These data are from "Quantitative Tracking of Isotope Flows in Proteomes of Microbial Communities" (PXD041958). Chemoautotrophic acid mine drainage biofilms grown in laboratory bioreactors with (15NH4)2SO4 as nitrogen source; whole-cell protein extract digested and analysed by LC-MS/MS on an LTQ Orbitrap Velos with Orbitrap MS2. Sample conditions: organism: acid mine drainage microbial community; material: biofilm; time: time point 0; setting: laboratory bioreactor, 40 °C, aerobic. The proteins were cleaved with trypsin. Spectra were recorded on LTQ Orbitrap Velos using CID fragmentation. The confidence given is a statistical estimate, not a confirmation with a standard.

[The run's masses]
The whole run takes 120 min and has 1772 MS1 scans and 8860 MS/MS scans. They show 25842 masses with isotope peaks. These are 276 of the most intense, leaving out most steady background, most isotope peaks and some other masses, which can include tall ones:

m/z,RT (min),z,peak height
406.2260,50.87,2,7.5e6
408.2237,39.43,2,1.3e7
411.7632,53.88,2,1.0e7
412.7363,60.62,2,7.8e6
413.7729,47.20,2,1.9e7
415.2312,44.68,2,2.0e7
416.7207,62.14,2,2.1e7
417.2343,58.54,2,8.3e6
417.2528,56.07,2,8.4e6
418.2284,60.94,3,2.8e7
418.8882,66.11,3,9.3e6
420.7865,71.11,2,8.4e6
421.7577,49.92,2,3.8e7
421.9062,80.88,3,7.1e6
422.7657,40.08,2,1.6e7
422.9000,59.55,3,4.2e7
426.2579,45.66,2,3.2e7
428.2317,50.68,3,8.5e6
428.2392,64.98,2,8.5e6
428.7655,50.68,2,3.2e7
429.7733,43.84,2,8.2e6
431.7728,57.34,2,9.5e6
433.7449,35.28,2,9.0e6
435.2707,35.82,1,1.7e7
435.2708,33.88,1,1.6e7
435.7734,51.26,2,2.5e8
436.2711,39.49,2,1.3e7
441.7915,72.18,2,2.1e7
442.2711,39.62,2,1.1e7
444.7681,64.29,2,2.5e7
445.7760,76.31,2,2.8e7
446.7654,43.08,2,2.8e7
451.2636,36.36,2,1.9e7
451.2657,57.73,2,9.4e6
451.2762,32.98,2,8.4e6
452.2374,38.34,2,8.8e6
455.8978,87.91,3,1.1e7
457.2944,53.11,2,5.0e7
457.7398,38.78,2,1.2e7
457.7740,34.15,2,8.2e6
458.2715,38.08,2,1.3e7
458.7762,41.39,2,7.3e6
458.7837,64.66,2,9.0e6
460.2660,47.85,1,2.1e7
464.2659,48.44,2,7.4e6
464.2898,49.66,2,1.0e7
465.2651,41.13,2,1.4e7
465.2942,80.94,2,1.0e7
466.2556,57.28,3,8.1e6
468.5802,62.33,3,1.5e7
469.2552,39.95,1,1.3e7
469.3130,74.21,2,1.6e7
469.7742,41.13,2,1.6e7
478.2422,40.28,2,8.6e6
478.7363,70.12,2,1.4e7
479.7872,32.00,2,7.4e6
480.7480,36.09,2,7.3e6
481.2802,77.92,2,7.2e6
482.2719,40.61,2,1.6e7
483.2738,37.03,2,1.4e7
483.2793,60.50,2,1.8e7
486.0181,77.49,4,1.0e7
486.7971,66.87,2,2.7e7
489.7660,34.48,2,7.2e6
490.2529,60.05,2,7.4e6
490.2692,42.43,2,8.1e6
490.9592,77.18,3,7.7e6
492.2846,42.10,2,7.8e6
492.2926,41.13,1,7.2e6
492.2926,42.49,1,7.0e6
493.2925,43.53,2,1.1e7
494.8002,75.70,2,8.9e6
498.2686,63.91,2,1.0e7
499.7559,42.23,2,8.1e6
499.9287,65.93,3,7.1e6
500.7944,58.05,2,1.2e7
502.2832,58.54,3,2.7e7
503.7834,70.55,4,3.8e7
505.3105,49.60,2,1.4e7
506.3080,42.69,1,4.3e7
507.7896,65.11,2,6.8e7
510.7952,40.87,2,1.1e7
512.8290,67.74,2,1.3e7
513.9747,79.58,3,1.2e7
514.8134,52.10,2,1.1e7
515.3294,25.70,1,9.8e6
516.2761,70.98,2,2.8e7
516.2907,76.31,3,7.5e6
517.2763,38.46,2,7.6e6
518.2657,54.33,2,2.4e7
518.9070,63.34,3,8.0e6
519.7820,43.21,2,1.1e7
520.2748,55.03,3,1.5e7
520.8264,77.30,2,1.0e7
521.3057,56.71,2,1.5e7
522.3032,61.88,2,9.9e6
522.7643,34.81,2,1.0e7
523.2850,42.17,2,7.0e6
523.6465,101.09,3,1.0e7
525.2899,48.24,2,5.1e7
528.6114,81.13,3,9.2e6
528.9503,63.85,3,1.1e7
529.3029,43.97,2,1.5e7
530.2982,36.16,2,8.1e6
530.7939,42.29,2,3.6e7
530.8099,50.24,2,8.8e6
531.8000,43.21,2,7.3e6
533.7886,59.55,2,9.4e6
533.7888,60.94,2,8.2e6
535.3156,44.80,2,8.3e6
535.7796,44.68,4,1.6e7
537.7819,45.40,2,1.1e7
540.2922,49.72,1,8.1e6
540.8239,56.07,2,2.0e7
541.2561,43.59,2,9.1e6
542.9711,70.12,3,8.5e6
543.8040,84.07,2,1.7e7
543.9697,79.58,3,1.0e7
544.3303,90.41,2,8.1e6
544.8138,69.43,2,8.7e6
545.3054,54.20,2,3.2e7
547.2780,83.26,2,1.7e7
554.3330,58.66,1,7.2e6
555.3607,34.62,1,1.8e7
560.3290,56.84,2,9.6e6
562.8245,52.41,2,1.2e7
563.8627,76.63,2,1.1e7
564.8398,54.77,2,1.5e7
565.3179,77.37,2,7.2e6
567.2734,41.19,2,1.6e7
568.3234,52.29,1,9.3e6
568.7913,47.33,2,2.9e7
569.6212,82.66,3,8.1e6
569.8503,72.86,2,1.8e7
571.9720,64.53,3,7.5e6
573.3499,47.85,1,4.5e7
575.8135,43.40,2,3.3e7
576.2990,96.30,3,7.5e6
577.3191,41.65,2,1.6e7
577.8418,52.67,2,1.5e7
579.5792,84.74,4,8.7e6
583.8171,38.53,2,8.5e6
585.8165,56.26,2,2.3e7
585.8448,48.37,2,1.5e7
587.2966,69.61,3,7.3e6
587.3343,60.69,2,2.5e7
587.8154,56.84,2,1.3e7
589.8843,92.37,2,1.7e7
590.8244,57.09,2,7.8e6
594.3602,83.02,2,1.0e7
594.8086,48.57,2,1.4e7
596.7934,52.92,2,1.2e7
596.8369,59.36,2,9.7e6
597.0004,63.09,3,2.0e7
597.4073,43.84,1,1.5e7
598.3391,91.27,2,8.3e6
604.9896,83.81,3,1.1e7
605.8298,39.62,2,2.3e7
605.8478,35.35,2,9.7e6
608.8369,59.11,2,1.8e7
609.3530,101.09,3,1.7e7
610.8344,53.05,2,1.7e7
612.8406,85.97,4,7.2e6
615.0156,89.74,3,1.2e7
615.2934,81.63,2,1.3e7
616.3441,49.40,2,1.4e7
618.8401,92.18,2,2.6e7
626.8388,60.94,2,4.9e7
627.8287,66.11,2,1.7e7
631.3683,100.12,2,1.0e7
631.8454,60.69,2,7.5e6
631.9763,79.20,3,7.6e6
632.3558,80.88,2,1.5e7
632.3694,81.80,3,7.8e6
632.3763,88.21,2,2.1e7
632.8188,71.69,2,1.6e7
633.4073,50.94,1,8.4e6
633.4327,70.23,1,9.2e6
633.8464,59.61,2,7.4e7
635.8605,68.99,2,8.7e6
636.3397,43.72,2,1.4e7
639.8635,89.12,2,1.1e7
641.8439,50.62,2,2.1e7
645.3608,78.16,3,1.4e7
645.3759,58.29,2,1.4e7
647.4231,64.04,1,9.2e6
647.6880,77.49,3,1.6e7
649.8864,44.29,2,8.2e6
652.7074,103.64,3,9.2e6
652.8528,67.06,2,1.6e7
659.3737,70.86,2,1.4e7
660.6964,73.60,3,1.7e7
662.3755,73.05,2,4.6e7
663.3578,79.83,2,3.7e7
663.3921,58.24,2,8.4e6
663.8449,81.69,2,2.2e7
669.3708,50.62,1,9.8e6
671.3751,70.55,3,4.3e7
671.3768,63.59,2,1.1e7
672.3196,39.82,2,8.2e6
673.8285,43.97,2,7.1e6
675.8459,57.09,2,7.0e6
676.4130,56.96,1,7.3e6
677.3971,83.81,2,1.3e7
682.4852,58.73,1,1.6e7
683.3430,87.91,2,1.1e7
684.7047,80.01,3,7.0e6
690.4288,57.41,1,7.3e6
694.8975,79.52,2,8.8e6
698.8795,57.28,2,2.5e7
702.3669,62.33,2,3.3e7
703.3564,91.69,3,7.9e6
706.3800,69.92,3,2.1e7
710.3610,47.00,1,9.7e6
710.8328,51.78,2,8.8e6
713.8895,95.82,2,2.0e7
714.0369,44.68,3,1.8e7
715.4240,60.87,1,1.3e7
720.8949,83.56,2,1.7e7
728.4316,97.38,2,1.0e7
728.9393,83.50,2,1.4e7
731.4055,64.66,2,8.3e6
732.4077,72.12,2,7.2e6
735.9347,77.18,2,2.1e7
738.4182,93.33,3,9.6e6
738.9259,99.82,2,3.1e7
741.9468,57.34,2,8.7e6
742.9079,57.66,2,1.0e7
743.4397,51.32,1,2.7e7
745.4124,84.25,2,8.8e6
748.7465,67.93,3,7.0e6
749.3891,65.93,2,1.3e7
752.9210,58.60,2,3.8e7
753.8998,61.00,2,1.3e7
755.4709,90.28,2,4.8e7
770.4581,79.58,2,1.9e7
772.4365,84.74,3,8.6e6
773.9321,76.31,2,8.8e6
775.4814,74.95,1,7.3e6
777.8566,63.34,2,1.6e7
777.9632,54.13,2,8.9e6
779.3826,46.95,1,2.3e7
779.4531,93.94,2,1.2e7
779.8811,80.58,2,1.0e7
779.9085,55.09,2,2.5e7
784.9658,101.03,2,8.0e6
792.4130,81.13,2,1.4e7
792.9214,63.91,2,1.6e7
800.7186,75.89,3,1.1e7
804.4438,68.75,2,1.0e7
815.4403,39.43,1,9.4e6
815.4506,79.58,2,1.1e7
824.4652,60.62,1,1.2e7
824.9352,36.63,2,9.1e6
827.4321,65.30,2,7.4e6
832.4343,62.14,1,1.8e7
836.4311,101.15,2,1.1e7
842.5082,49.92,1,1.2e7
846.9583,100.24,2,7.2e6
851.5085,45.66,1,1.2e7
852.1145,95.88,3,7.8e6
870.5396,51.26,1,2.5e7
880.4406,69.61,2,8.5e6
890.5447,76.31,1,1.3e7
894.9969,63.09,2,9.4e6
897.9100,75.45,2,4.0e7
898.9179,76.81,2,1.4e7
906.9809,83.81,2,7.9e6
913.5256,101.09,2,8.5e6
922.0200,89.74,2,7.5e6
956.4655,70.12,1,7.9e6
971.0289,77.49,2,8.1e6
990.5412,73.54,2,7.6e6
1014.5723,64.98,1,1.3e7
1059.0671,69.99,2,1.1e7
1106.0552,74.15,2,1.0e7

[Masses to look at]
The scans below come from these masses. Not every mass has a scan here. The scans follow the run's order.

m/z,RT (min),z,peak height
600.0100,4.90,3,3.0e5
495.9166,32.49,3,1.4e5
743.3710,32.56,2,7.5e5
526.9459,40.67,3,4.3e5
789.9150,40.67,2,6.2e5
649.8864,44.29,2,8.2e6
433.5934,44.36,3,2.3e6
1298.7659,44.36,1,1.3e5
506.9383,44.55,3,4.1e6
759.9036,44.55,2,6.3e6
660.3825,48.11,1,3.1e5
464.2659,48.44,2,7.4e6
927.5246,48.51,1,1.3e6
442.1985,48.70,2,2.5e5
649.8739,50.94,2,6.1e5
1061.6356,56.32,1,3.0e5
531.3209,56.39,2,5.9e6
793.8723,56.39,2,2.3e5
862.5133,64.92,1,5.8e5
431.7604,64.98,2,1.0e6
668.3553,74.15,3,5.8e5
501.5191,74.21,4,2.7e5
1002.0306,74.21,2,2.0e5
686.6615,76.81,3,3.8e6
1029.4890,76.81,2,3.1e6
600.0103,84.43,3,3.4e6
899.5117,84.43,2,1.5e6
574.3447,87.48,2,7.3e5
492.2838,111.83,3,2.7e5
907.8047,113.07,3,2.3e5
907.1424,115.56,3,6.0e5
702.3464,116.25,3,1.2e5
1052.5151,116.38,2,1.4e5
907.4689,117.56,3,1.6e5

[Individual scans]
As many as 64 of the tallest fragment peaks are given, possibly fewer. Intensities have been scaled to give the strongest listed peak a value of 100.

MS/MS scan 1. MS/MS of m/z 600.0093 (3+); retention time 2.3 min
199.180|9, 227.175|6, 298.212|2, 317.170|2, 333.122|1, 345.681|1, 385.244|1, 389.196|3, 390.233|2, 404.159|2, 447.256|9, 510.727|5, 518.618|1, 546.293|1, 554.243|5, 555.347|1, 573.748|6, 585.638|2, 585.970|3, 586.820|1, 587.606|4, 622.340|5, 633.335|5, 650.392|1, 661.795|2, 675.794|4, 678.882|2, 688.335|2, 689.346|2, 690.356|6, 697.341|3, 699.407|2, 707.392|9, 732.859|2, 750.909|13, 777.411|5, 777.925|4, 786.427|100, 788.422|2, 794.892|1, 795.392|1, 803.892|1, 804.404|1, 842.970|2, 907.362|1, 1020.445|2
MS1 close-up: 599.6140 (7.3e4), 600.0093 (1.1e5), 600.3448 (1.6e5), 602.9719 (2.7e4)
Annotation: a2 (199.180), b2 (227.175), b3 (298.212), b4 (385.244), b6 (555.347), y11++ (586.820), y12++ (622.340), y13++ (678.882), y14++ (707.392), y15++ (750.909), y16++ (786.427), y17++ (842.970)
Best match: LIASGIADAVIEGGISRR [0.90]

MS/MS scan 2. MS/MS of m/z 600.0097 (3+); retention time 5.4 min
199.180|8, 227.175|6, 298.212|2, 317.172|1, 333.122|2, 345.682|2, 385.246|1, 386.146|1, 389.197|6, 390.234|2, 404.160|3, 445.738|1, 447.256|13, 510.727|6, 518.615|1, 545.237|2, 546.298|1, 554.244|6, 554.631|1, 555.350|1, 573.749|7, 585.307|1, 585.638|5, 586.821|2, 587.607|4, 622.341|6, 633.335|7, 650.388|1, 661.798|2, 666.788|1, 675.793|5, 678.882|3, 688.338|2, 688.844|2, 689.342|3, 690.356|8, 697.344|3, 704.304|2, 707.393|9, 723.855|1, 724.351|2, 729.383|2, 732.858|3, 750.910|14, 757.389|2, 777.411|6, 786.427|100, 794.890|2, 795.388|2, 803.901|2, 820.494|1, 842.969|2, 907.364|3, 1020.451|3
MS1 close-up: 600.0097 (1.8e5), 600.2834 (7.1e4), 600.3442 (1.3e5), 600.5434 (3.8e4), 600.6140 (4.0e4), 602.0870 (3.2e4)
The same precursor as scan 1, but 3 min later. Shared peaks include that scan's b6, y11++, y12++, y13++, y14++, y15++, y16++ and y17++.
Annotation: a2 (199.180), b2 (227.175), b3 (298.212), b4 (385.246), b6 (555.350), y11++ (586.821), y12++ (622.341), y13++ (678.882), y14++ (707.393), y15++ (750.910), y7-NH3 (757.389), y16++ (786.427), y17++ (842.969)
Best match: LIASGIADAVIEGGISRR [0.90]

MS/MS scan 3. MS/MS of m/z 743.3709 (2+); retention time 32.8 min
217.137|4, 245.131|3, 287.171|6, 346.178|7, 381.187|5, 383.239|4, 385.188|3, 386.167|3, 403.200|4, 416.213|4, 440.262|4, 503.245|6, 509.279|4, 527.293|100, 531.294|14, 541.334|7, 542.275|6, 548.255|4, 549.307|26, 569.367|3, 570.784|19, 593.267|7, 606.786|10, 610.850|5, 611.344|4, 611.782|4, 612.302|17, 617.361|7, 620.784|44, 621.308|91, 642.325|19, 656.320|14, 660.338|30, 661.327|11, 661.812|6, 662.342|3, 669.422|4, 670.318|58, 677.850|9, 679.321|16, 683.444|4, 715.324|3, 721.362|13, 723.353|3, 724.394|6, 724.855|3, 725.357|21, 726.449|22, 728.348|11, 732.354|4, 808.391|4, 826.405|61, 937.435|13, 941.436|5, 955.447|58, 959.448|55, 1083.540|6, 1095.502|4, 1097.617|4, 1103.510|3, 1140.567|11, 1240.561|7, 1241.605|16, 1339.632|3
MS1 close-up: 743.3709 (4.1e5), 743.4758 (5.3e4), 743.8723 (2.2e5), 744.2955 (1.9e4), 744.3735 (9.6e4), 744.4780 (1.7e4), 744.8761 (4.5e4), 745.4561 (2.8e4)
Annotation: a2 (217.137), b2 (245.131), internal TGK (287.171), b3 (346.178), internal SGHV (381.187), y3 (383.239), b4-H2O (385.188), b4 (403.200), internal TGKE (416.213), y4 (440.262), y5-H2O (509.279), y5 (527.293), b5 (531.294), y10++ (542.275), y11++ (570.784), internal PDSGHV (593.267), b12-H2O++ (611.782), y12-H2O++ (612.302), b12++ (620.784), y12++ (621.308), y6 (642.325), b6 (660.338), b13++ (670.318), y13++ (677.850), y7-H2O (721.362), y8-H2O (808.391), y8 (826.405), y9-H2O (937.435), b9-H2O (941.436), y9 (955.447), b9 (959.448), y10 (1083.540), b11 (1103.510), y11 (1140.567), b12 (1240.561), y12 (1241.605), b13 (1339.632)
Best match: MITGKESPDSGHVK [0.98]

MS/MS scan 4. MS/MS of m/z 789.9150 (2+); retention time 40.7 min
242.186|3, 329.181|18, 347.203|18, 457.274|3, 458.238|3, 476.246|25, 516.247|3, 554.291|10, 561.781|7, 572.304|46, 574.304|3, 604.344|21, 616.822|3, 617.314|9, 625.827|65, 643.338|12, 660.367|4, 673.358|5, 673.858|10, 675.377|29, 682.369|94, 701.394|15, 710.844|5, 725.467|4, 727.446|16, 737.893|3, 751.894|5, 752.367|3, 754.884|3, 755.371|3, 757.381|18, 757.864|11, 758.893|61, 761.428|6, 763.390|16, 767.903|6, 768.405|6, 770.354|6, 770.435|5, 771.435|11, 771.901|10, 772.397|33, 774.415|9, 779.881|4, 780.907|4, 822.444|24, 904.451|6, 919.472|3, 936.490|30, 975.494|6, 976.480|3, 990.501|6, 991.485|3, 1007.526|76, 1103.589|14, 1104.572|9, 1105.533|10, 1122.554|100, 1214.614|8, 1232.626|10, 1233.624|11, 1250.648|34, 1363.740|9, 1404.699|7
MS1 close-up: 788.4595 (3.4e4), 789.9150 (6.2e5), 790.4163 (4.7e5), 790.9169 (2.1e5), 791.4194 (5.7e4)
Annotation: internal IK (242.186), b3 (329.181), y3 (347.203), b4 (457.274), y4-H2O (458.238), y4 (476.246), b5-H2O (554.291), y10++ (561.781), b5 (572.304), y5 (604.344), b11++ (616.822), y11-NH3++ (617.314), y11++ (625.827), b6 (643.338), y12-H2O++ (673.358), y12-NH3++ (673.858), y6 (675.377), y12++ (682.369), b7 (757.381), precursor-H2O++ (780.907), y7 (822.444), b8 (904.451), y8 (936.490), b9 (975.494), y9-NH3 (990.501), y9 (1007.526), b10 (1103.589), y10-NH3 (1105.533), y10 (1122.554), b11-H2O (1214.614), b11 (1232.626), y11-NH3 (1233.624), y11 (1250.648), y12 (1363.740), b13 (1404.699)
Best match: SQIKDANFAKETAR [0.99]

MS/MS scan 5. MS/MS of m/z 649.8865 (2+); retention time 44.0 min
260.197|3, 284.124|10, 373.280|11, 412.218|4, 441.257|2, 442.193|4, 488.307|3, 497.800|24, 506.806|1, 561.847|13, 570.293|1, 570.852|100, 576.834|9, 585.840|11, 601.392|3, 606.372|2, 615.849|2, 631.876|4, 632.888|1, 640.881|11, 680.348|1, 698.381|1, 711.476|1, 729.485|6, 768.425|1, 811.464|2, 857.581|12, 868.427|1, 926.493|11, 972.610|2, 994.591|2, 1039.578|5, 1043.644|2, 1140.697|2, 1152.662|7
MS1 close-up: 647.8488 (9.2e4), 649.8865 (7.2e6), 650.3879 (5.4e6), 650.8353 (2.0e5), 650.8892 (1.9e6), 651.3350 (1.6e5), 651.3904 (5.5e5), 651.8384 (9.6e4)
Annotation: y2 (260.197), internal PAD (284.124), y3 (373.280), internal PADK (412.218), b5 (442.193), y4 (488.307), y10-H2O++ (561.847), b6 (570.293), y10++ (570.852), b11++ (576.834), y5 (601.392), y11++ (606.372), precursor-H2O++ (640.881), b7 (698.381), y6 (729.485), b8 (811.464), y7 (857.581), b9 (926.493), y8 (972.610), b10 (1039.578), y9 (1043.644), y10 (1140.697), b11 (1152.662)
Best match: SAPADKKIN(deam)IIK [0.99]

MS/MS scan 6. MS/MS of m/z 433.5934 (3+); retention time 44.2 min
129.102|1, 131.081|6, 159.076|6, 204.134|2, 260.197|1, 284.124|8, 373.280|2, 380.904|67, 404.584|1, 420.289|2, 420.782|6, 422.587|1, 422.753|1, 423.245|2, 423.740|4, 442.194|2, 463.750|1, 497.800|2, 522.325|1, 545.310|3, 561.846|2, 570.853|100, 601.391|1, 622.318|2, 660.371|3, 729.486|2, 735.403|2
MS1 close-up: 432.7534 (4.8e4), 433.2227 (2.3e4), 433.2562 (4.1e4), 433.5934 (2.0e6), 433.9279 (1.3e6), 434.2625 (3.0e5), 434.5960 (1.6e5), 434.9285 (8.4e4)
Same neutral mass as scan 5, in a different charge state and at about the same time. Shared peaks include scan 5's b5, y2, y3, y5, y6 and y10++.
Annotation: y1-H2O (129.102), a2 (131.081), b2 (159.076), y2 (260.197), internal PAD (284.124), y3 (373.280), y10+++ (380.904), y11+++ (404.584), y7-NH3++ (420.782), b5 (442.194), b9++ (463.750), y9++ (522.325), y10-H2O++ (561.846), y10++ (570.853), y5 (601.391), y6 (729.486)
Best match: SAPADKKIN(deam)IIK [0.98]

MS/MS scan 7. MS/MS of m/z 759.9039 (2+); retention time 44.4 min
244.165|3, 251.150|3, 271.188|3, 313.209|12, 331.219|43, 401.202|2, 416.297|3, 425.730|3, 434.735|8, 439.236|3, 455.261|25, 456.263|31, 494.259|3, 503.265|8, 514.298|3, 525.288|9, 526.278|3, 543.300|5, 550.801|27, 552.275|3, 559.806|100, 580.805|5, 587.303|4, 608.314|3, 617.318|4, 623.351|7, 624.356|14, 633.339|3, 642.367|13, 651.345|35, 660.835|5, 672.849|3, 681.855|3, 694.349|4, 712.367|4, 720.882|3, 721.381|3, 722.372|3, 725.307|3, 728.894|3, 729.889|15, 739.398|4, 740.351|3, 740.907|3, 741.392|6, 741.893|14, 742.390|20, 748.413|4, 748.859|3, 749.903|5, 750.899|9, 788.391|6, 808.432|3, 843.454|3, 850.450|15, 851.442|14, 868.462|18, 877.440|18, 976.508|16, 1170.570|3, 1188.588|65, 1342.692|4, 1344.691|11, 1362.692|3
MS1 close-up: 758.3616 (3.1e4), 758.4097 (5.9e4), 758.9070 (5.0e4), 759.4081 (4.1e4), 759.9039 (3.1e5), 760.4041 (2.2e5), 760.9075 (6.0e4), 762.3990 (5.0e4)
Annotation: internal IH (251.150), y2-H2O (313.209), y2 (331.219), b4 (401.202), y7-H2O++ (425.730), y7++ (434.735), y8-H2O++ (494.259), y8++ (503.265), y4-H2O (525.288), y4 (543.300), y9-H2O++ (550.801), y9++ (559.806), y10-H2O++ (608.314), y10++ (617.318), a6 (623.351), y5-H2O (624.356), b6-H2O (633.339), y5 (642.367), b6 (651.345), y11++ (660.835), b12++ (672.849), internal PEVPDR (694.349), precursor-H2O++ (750.899), y7-H2O (850.450), y7-NH3 (851.442), y7 (868.462), b8 (877.440), b9 (976.508), b11-H2O (1170.570), b11 (1188.588), b12 (1344.691)
Best match: VVSDIHPEVPDRR [0.99]

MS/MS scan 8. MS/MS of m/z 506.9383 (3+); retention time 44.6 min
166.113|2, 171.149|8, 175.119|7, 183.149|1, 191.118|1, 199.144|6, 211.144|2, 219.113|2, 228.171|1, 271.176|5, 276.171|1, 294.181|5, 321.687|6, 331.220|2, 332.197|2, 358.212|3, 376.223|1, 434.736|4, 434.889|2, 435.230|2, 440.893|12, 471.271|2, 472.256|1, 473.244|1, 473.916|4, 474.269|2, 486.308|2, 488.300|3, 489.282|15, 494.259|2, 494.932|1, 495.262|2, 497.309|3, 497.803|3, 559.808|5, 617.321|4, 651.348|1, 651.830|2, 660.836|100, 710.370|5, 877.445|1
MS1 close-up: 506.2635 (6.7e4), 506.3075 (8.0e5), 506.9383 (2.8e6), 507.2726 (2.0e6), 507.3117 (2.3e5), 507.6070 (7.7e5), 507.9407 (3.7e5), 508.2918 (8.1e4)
Same neutral mass as scan 7, in a different charge state and at about the same time. Shared peaks include that scan's b6, b8, y2, y7++, y9++, y10++ and y11++.
Annotation: y2++ (166.113), a2 (171.149), y1 (175.119), b2 (199.144), y5++ (321.687), y2 (331.220), y7++ (434.736), y11+++ (440.893), y12+++ (473.916), y8-H2O++ (494.259), y9++ (559.808), y10++ (617.321), b6 (651.348), y11-H2O++ (651.830), y11++ (660.836), y12++ (710.370), b8 (877.445)
Best match: VVSDIHPEVPDRR [0.99]

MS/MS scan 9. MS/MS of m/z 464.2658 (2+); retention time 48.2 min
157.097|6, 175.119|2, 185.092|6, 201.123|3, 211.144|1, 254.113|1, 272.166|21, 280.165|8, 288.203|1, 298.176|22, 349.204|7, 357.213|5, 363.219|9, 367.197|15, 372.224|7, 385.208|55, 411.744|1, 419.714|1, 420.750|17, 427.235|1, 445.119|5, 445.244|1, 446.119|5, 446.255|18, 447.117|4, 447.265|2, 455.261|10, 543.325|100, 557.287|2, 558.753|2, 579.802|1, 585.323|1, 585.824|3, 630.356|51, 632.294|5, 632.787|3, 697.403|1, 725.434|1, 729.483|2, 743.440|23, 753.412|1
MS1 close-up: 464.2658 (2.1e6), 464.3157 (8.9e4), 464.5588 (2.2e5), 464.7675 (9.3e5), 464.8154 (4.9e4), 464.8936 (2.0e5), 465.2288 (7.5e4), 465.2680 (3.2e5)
Annotation: a2 (157.097), y1 (175.119), b2 (185.092), internal LS (201.123), internal PL (211.144), y5++ (272.166), b3-H2O (280.165), y2 (288.203), b3 (298.176), a4 (357.213), y7-H2O++ (363.219), b4-H2O (367.197), y7++ (372.224), b4 (385.208), y8-H2O++ (411.744), y8++ (420.750), precursor-H2O++ (455.261), y5 (543.325), y6 (630.356), y7-H2O (725.434), y7 (743.440), b8 (753.412)
Best match: SPLSPGTLR [0.99]

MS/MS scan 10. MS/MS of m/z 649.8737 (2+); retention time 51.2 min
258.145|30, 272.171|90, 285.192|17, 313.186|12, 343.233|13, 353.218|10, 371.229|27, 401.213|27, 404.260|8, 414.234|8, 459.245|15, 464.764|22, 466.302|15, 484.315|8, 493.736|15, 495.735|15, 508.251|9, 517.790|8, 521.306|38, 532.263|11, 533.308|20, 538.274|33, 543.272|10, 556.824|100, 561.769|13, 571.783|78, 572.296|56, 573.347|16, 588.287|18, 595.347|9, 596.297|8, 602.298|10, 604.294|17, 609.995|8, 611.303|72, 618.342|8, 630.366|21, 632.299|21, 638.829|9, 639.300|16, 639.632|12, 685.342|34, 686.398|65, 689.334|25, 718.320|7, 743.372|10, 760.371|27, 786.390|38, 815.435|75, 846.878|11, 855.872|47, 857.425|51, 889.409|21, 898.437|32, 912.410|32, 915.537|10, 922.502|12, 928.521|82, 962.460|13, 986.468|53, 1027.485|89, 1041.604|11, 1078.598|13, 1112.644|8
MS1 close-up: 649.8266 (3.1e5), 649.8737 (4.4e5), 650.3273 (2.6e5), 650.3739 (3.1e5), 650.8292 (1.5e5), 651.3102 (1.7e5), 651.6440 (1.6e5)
Annotation: b3 (258.145), a4 (343.233), b4-H2O (353.218), b4 (371.229), y3 (404.260), y8++ (464.764), b5-H2O (466.302), b5 (484.315), y9++ (521.306), y10++ (556.824), b6-H2O (595.347), y6 (686.398), y7 (815.435), y8 (928.521), y9 (1041.604), y10 (1112.644)
Best match: SVAILENPATKR [0.95]

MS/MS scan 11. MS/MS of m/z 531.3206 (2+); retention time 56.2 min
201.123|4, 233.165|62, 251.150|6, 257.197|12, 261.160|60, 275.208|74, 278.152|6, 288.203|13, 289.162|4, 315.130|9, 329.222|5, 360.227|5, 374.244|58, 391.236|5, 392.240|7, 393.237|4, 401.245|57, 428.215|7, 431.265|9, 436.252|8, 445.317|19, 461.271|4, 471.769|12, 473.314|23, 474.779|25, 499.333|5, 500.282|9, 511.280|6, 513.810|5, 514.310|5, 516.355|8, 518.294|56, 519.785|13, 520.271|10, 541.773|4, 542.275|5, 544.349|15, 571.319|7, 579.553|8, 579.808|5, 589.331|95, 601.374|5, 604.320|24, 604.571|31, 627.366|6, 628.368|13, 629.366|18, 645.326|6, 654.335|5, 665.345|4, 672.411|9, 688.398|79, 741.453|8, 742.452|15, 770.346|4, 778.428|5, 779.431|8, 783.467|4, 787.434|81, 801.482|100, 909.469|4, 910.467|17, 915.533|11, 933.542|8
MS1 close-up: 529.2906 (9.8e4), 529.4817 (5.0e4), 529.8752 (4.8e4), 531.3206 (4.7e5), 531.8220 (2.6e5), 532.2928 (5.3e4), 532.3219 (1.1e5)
Annotation: a2 (233.165), y2-H2O (257.197), b2 (261.160), y2 (275.208), internal AGAD (315.130), internal FLV (360.227), b3 (374.244), y8-H2O++ (392.240), y8++ (401.245), internal FLVA (431.265), a4 (445.317), y4 (461.271), b4 (473.314), y9++ (474.779), y5-H2O (500.282), a5 (516.355), y5 (518.294), b5 (544.349), y6-H2O (571.319), y6 (589.331), b6 (601.374), b7 (672.411), y7 (688.398), y8-H2O (783.467), b8 (787.434), y8 (801.482), b9 (915.533)
Best match: LFLVAGADKK [0.99]

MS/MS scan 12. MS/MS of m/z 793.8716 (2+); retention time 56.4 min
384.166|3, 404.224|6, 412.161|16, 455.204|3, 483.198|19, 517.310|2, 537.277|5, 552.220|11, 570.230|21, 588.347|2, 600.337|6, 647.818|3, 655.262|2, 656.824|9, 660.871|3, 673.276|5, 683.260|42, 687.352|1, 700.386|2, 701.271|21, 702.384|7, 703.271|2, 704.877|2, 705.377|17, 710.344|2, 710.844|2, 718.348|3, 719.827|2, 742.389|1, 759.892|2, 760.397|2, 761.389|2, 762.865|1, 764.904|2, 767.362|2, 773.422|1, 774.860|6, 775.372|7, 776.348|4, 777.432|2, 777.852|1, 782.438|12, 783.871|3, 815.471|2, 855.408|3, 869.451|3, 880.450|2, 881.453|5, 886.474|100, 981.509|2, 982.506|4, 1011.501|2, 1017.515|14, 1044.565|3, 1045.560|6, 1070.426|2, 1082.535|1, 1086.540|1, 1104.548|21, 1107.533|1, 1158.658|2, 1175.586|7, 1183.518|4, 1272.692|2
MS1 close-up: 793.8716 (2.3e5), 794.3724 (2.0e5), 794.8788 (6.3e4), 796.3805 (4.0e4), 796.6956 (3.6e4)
Annotation: a3 (384.166), y4 (404.224), b3 (412.161), a4 (455.204), b4 (483.198), y5 (517.310), b5-H2O (552.220), b5 (570.230), y6 (588.347), y13-H2O++ (647.818), y13++ (656.824), a6 (673.276), b6-H2O (683.260), b6 (701.271), y7 (702.384), y9-NH3 (869.451), y9 (886.474), y10 (1017.515), b10 (1070.426), y11-H2O (1086.540), y11 (1104.548), y12 (1175.586), b11 (1183.518)
Best match: (pyro)-QYHASMPSNAISAAR [0.99]

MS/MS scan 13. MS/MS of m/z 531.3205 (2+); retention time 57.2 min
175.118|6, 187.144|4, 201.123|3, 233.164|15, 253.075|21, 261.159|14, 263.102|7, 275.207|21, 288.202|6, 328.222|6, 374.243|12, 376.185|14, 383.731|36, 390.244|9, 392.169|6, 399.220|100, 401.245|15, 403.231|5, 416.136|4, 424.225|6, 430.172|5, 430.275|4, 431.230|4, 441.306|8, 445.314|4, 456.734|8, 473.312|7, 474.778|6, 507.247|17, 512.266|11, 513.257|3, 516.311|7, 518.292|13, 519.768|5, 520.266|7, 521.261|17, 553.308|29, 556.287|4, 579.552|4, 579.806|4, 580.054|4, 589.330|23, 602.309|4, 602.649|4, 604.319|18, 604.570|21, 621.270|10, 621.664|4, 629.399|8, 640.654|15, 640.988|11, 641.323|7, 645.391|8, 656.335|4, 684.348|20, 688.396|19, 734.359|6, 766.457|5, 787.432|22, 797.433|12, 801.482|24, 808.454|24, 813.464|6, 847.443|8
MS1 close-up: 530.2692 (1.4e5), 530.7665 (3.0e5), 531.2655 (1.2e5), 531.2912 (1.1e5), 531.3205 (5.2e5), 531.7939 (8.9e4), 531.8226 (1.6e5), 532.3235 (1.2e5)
The same precursor as scan 11. The peaks in common include scan 11's b8, y2, y5, y6, y7, y8, y8++ and y9++.
Annotation: a2 (233.164), b2 (261.159), y2 (275.207), b3 (374.243), y8++ (401.245), a4 (445.314), b4 (473.312), y9++ (474.778), y5 (518.292), y6 (589.330), y7 (688.396), b8 (787.432), y8 (801.482)
Best match: LFLVAGADKK [0.99]

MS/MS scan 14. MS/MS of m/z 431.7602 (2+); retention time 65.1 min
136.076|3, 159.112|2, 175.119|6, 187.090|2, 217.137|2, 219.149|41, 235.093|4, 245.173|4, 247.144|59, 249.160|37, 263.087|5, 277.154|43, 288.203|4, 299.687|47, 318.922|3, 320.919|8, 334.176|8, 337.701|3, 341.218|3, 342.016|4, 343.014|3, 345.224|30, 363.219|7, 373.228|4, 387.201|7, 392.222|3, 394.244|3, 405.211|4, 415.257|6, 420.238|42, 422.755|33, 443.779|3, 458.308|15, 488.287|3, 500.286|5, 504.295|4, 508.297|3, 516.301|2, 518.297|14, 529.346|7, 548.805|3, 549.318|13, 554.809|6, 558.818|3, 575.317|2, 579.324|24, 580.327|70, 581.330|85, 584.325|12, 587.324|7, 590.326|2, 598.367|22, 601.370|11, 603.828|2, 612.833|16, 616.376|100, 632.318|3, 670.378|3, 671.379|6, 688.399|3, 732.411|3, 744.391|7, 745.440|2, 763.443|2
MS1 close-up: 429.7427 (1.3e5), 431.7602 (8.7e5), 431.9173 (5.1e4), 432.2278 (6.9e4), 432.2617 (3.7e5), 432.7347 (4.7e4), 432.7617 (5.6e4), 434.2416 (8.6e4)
Annotation: y1 (175.119), a2 (219.149), b2 (247.144), y2 (288.203), y6-H2O++ (299.687), b3 (334.176), y3 (345.224), b4-H2O (387.201), b4 (405.211), precursor-H2O++ (422.755), y4 (458.308), b5-H2O (500.286), b5 (518.297), y5 (529.346), b6 (575.317), y6-H2O (598.367), y6 (616.376), b7 (688.399), y7-H2O (745.440), y7 (763.443)
Best match: VFSALGIR [0.99]

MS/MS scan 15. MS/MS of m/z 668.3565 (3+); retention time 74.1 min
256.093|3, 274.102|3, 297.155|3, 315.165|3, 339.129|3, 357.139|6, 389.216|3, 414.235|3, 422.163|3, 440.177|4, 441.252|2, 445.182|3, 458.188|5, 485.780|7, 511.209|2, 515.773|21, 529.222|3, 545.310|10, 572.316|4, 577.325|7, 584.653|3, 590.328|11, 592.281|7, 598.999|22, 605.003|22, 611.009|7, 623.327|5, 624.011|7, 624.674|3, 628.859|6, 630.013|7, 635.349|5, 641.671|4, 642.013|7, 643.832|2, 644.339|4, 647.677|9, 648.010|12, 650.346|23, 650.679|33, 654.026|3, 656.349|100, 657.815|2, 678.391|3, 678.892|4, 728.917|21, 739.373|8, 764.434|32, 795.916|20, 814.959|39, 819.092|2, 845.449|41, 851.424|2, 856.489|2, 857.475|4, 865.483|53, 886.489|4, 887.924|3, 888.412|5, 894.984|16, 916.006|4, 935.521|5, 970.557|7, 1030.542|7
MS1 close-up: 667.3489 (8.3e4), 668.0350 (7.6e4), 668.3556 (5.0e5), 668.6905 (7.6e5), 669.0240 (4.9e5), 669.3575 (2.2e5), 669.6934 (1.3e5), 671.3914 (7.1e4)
Annotation: b3-H2O (256.093), b3 (274.102), b4-H2O (357.139), y4-H2O (414.235), b5-H2O (458.188), b6-H2O (529.222), y10++ (572.316), y16+++ (577.325), y17+++ (611.009), y11++ (628.859), y18+++ (630.013), y12++ (678.391), y12++ M+1 (678.892), y13++ (728.917), y14++ (764.434), y15++ (814.959), y16++ (865.483), y17++ (916.006), y8 (935.521)
Best match: DGTTTATVLAHAIYREGVK [0.99]

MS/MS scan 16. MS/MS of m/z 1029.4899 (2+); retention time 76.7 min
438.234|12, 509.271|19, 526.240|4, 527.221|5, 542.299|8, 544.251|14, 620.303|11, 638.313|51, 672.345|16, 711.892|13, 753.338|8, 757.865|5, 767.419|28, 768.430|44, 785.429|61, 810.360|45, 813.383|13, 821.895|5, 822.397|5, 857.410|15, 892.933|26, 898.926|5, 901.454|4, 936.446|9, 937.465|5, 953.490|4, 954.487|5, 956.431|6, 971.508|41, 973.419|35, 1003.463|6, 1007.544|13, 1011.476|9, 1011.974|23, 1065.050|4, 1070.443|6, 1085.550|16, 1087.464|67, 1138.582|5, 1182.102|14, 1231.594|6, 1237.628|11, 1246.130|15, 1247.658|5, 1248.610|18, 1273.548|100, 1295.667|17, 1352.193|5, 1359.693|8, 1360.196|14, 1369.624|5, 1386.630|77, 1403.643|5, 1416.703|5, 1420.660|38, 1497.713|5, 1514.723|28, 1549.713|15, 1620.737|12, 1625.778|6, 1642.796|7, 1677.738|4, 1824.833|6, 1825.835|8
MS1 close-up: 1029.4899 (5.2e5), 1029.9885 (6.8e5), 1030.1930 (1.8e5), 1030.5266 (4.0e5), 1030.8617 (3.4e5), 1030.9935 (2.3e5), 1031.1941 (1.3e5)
Annotation: y4 (438.234), y5 (509.271), b5-H2O (526.240), b5-NH3 (527.221), b5 (544.251), y6-H2O (620.303), y6 (638.313), b6 (672.345), y7 (753.338), y13++ (757.865), b7-H2O (767.419), b7 (785.429), y8 (810.360), y14-NH3++ (813.383), y14++ (821.895), y14++ M+1 (822.397), y15++ (857.410), y16++ (892.933), y17++ (936.446), b8-H2O (953.490), b8-NH3 (954.487), b17++ (956.431), b8 (971.508), y9 (973.419), y10-NH3 (1070.443), b9 (1085.550), y10 (1087.464), b10-NH3 (1231.594), b10 (1248.610), y11 (1273.548), y12 (1386.630), b12-NH3 (1403.643), b12 (1420.660), y13 (1514.723), b13 (1549.713), b14 (1620.737), y14 (1642.796), b16 (1824.833), b16 M+1 (1825.835)
Best match: WSAAQKLWNYGDEAGFSK [0.99]

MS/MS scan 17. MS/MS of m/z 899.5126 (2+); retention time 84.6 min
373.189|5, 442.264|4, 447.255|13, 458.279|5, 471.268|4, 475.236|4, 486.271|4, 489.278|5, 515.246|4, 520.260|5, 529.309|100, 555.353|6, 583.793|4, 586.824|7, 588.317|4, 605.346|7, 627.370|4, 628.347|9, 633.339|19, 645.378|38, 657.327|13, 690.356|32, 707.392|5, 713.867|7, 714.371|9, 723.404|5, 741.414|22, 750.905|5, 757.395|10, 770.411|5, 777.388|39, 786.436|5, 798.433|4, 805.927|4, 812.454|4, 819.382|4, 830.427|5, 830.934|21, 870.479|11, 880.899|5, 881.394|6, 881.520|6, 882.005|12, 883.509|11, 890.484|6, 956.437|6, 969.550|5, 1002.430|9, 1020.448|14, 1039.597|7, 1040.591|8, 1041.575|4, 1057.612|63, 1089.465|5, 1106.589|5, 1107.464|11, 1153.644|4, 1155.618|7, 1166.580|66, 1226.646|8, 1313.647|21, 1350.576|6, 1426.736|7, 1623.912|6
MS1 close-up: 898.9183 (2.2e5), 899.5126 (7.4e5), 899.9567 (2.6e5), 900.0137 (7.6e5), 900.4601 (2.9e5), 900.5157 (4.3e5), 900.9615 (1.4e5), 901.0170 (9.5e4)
The same neutral mass as scan 2, in a different charge state, but 79 min later. Shared peaks include scan 2's b6, y11++, y14++, y15++ and y16++.
Annotation: b5 (442.264), y10++ (529.309), b6 (555.353), y11++ (586.824), y6-H2O (627.370), y6-NH3 (628.347), y6 (645.378), y14++ (707.392), b8-H2O (723.404), b8 (741.414), y15++ (750.905), y7-NH3 (757.395), y16++ (786.436), b9 (812.454), y8-NH3 (870.479), y9-NH3 (969.550), y10-H2O (1039.597), y10-NH3 (1040.591), y10 (1057.612), b12 (1153.644), y11-NH3 (1155.618), y12-NH3 (1226.646), b17 (1623.912)
Best match: LIASGIADAVIEGGISRR [0.99]

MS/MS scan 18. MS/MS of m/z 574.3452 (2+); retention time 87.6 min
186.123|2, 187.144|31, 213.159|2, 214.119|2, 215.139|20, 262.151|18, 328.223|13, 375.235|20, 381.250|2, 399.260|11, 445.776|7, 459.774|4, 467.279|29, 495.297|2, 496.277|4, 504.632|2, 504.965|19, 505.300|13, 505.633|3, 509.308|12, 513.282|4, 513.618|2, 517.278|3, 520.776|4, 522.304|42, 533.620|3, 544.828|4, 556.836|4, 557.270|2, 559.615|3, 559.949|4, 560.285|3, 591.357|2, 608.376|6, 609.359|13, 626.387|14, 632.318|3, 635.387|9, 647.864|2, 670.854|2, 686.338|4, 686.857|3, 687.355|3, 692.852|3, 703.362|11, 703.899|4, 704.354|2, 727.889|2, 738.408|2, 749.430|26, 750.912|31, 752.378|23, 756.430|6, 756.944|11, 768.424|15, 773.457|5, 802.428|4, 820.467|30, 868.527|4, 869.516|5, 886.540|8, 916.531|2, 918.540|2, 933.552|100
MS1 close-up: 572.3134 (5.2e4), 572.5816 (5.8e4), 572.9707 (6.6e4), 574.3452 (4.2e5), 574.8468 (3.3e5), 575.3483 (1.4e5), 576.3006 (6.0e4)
Annotation: a2 (187.144), b2 (215.139), y2 (262.151), b3 (328.223), y3 (375.235), b4-H2O (381.250), b4 (399.260), y8++ (467.279), b5-H2O (495.297), b5-NH3 (496.277), y4 (522.304), b6-H2O (608.376), b6-NH3 (609.359), b6 (626.387), y5 (635.387), y6 (749.430), b7-NH3 (756.430), b7 (773.457), y7 (820.467), b8-H2O (868.527), b8-NH3 (869.516), b8 (886.540), y8-NH3 (916.531), y8 (933.552)
Best match: TILANIFISR [0.99]

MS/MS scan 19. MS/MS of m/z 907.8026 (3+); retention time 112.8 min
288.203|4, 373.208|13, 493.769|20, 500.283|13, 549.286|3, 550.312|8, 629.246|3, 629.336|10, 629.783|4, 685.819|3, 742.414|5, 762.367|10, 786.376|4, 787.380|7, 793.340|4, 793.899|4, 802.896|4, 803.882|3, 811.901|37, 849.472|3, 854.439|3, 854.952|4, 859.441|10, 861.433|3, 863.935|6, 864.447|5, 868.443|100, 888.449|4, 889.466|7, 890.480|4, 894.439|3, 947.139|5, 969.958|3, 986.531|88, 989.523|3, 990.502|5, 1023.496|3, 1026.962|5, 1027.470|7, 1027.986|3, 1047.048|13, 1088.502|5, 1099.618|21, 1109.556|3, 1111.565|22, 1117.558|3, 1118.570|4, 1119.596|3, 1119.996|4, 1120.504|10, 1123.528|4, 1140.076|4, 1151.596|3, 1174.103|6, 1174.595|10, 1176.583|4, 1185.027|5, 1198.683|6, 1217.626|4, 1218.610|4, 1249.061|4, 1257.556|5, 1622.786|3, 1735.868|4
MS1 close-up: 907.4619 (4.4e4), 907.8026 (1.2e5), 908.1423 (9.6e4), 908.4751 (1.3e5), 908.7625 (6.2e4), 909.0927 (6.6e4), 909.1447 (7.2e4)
Annotation: y2 (288.203), y8++ (493.769), y4 (500.283), y9++ (550.312), y6 (742.414), b15++ (762.367), b16-H2O++ (802.896), b16++ (811.901), b17-H2O++ (859.441), b17++ (868.443), y8 (986.531), b19++ (990.502), b20++ (1047.048), y9 (1099.618), b21++ (1111.565), y10 (1198.683), b16 (1622.786), b17 (1735.868)
Best match: GWEIPIHVDGASGGFVLPFLEPDLR [0.90]

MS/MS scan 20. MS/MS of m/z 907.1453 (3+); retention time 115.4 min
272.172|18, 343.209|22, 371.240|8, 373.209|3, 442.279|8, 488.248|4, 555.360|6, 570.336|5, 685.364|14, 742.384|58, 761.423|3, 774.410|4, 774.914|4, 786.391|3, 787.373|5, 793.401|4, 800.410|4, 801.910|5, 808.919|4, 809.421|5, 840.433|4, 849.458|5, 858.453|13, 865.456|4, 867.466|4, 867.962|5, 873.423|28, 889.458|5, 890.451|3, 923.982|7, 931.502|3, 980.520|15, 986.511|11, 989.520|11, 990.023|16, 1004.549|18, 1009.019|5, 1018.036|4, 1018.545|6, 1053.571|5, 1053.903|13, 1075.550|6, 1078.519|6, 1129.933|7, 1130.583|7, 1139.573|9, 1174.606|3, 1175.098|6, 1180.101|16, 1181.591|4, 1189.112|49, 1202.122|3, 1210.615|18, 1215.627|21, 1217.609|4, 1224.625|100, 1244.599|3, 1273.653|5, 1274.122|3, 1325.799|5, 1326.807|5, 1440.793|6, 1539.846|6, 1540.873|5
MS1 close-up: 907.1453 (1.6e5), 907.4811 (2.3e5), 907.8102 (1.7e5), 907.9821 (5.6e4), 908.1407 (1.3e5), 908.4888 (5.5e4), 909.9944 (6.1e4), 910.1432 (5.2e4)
Annotation: y2 (272.172), y3 (343.209), y4 (442.279), y5 (570.336), y6 (685.364), y7 (742.384), b14-H2O++ (801.910), b15-H2O++ (858.453), b15++ (867.466), b15++ M+1 (867.962), y8 (873.423), b17-H2O++ (980.520), y9 (986.511), b17++ (989.520), b17++ M+1 (990.023), b18-H2O++ (1009.019), b18++ (1018.036), b18++ M+1 (1018.545), b19++ (1075.550), b20-H2O++ (1130.583), b20++ (1139.573), b21-H2O++ (1180.101), b21++ (1189.112), y21++ (1210.615), b22-H2O++ (1215.627), b22++ (1224.625)
Best match: VSIPDYLEADRIFTILMGDQVAPR [0.90]

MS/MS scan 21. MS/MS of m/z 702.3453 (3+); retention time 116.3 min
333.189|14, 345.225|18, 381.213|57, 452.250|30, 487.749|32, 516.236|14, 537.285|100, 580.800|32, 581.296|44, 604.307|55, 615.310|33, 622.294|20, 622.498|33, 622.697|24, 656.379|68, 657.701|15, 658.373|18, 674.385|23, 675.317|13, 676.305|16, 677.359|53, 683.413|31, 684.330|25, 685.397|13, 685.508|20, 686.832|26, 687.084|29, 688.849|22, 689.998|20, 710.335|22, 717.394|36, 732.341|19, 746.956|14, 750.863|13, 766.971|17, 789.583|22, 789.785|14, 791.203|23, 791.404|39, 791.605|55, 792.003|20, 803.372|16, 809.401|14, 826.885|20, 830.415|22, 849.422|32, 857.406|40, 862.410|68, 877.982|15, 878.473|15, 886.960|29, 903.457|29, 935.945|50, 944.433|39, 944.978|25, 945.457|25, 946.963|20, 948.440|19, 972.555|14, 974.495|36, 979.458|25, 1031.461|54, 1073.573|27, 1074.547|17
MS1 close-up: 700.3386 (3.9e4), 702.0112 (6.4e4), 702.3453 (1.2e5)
Annotation: y3 (381.213), y4 (452.250), y9++ (516.236), y5 (581.296), b5 (604.307), y6 (710.335), b6 (717.394), y14++ (750.863), y7 (857.406), b8 (903.457), y8 (944.433), y17++ (944.978), b9 (974.495), y9 (1031.461), b10 (1073.573)
Best match: SQQFILGEAVSSFEEAFSK picked at isotope +1 [0.99]

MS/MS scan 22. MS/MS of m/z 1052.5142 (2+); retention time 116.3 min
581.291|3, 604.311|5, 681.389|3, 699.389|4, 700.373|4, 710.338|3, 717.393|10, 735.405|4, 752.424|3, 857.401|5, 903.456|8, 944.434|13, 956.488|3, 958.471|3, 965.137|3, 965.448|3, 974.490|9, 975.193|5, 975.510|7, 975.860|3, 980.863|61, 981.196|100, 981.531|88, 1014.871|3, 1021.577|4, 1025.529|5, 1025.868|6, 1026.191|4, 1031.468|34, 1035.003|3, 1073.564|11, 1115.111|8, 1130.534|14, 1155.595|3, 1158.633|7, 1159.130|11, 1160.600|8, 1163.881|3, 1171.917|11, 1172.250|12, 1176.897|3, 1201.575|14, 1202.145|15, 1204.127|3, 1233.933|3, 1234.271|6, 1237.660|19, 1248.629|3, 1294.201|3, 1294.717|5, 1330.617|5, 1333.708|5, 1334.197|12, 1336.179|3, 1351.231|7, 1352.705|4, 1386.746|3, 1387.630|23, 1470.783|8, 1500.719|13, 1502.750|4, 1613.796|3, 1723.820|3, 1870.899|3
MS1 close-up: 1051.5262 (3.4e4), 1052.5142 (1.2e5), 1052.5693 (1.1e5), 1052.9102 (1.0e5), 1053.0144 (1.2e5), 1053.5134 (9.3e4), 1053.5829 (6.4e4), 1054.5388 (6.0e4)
Annotation: y5 (581.291), b5 (604.311), b6-H2O (699.389), b6-NH3 (700.373), y6 (710.338), b6 (717.393), y7 (857.401), b8 (903.456), y8 (944.434), b9-H2O (956.488), b9 (974.490), y9 (1031.468), b10 (1073.564), y10 (1130.534), b11 (1160.600), y11 (1201.575), y12 (1330.617), y13 (1387.630), y14 (1500.719), y15 (1613.796), b16 (1723.820), b17 (1870.899)
Best match: SQQFILGEAVSSFEEAFSK [0.99]

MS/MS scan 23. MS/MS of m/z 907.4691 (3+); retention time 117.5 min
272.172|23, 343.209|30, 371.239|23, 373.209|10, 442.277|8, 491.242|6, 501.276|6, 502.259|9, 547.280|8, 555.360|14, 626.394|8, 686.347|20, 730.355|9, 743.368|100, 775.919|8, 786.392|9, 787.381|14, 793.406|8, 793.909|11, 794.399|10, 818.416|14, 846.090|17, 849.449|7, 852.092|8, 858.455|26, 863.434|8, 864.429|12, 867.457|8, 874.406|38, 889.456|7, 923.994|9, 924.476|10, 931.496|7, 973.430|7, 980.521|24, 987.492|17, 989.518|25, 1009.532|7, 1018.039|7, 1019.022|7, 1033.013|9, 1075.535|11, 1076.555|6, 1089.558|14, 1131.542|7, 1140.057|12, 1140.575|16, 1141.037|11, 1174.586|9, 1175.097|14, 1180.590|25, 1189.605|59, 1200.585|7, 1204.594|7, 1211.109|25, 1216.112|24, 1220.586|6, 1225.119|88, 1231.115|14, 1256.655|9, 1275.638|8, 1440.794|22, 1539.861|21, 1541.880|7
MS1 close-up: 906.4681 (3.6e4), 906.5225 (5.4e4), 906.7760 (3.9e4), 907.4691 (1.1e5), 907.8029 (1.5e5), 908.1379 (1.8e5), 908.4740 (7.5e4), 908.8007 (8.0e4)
Compared with scan 20, this peptide measures about 0.97 Da heavier. Shared peaks include that scan's b15++, b17++, b18++, b19++, y2, y3 and y4. Moved by the same mass, divided by the ion's charge: scan 20's b20++ to 1140.057, b21++ to 1189.605, b22++ to 1225.119, y6 to 686.347, y7 to 743.368.
Annotation: y2 (272.172), y3 (343.209), y4 (442.277), y6 (686.347), y7 (743.368), b15-H2O++ (858.455), b15++ (867.457), y8 (874.406), b16++ (923.994), b17-H2O++ (980.521), y9 (987.492), b17++ (989.518), b18++ (1018.039), b19++ (1075.535), b20++ (1140.057), b21-H2O++ (1180.590), b21++ (1189.605), y21++ (1211.109), b22-H2O++ (1216.112), b22++ (1225.119)
Best match: VSIPDYLEADRIFTILMGDQ(deam)VAPR [0.90]

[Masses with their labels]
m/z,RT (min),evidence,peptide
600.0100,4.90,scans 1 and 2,LIASGIADAVIEGGISRR
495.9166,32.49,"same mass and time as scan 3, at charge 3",MITGKESPDSGHVK
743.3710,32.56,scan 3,MITGKESPDSGHVK
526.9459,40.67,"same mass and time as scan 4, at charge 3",SQIKDANFAKETAR
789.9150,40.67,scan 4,SQIKDANFAKETAR
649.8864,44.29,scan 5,SAPADKKIN(deam)IIK
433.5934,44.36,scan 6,SAPADKKIN(deam)IIK
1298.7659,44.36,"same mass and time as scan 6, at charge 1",SAPADKKIN(deam)IIK
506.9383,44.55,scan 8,VVSDIHPEVPDRR
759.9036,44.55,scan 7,VVSDIHPEVPDRR
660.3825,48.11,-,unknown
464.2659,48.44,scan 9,SPLSPGTLR
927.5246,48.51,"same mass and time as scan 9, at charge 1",SPLSPGTLR
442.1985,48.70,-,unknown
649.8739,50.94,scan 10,SVAILENPATKR
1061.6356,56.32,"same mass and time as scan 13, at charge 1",LFLVAGADKK
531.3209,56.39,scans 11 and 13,LFLVAGADKK
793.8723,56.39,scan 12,(pyro)-QYHASMPSNAISAAR
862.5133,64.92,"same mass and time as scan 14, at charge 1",VFSALGIR
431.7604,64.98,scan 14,VFSALGIR
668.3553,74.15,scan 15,DGTTTATVLAHAIYREGVK
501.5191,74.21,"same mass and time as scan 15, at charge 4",DGTTTATVLAHAIYREGVK
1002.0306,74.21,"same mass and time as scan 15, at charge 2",DGTTTATVLAHAIYREGVK
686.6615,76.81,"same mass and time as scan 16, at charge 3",WSAAQKLWNYGDEAGFSK
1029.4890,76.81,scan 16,WSAAQKLWNYGDEAGFSK
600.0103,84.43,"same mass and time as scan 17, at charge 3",LIASGIADAVIEGGISRR
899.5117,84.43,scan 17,LIASGIADAVIEGGISRR
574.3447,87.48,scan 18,TILANIFISR
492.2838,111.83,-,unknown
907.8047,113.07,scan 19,GWEIPIHVDGASGGFVLPFLEPDLR
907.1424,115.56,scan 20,VSIPDYLEADRIFTILMGDQVAPR
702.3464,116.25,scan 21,SQQFILGEAVSSFEEAFSK picked at isotope +1
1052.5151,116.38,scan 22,SQQFILGEAVSSFEEAFSK
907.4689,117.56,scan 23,VSIPDYLEADRIFTILMGDQ(deam)VAPR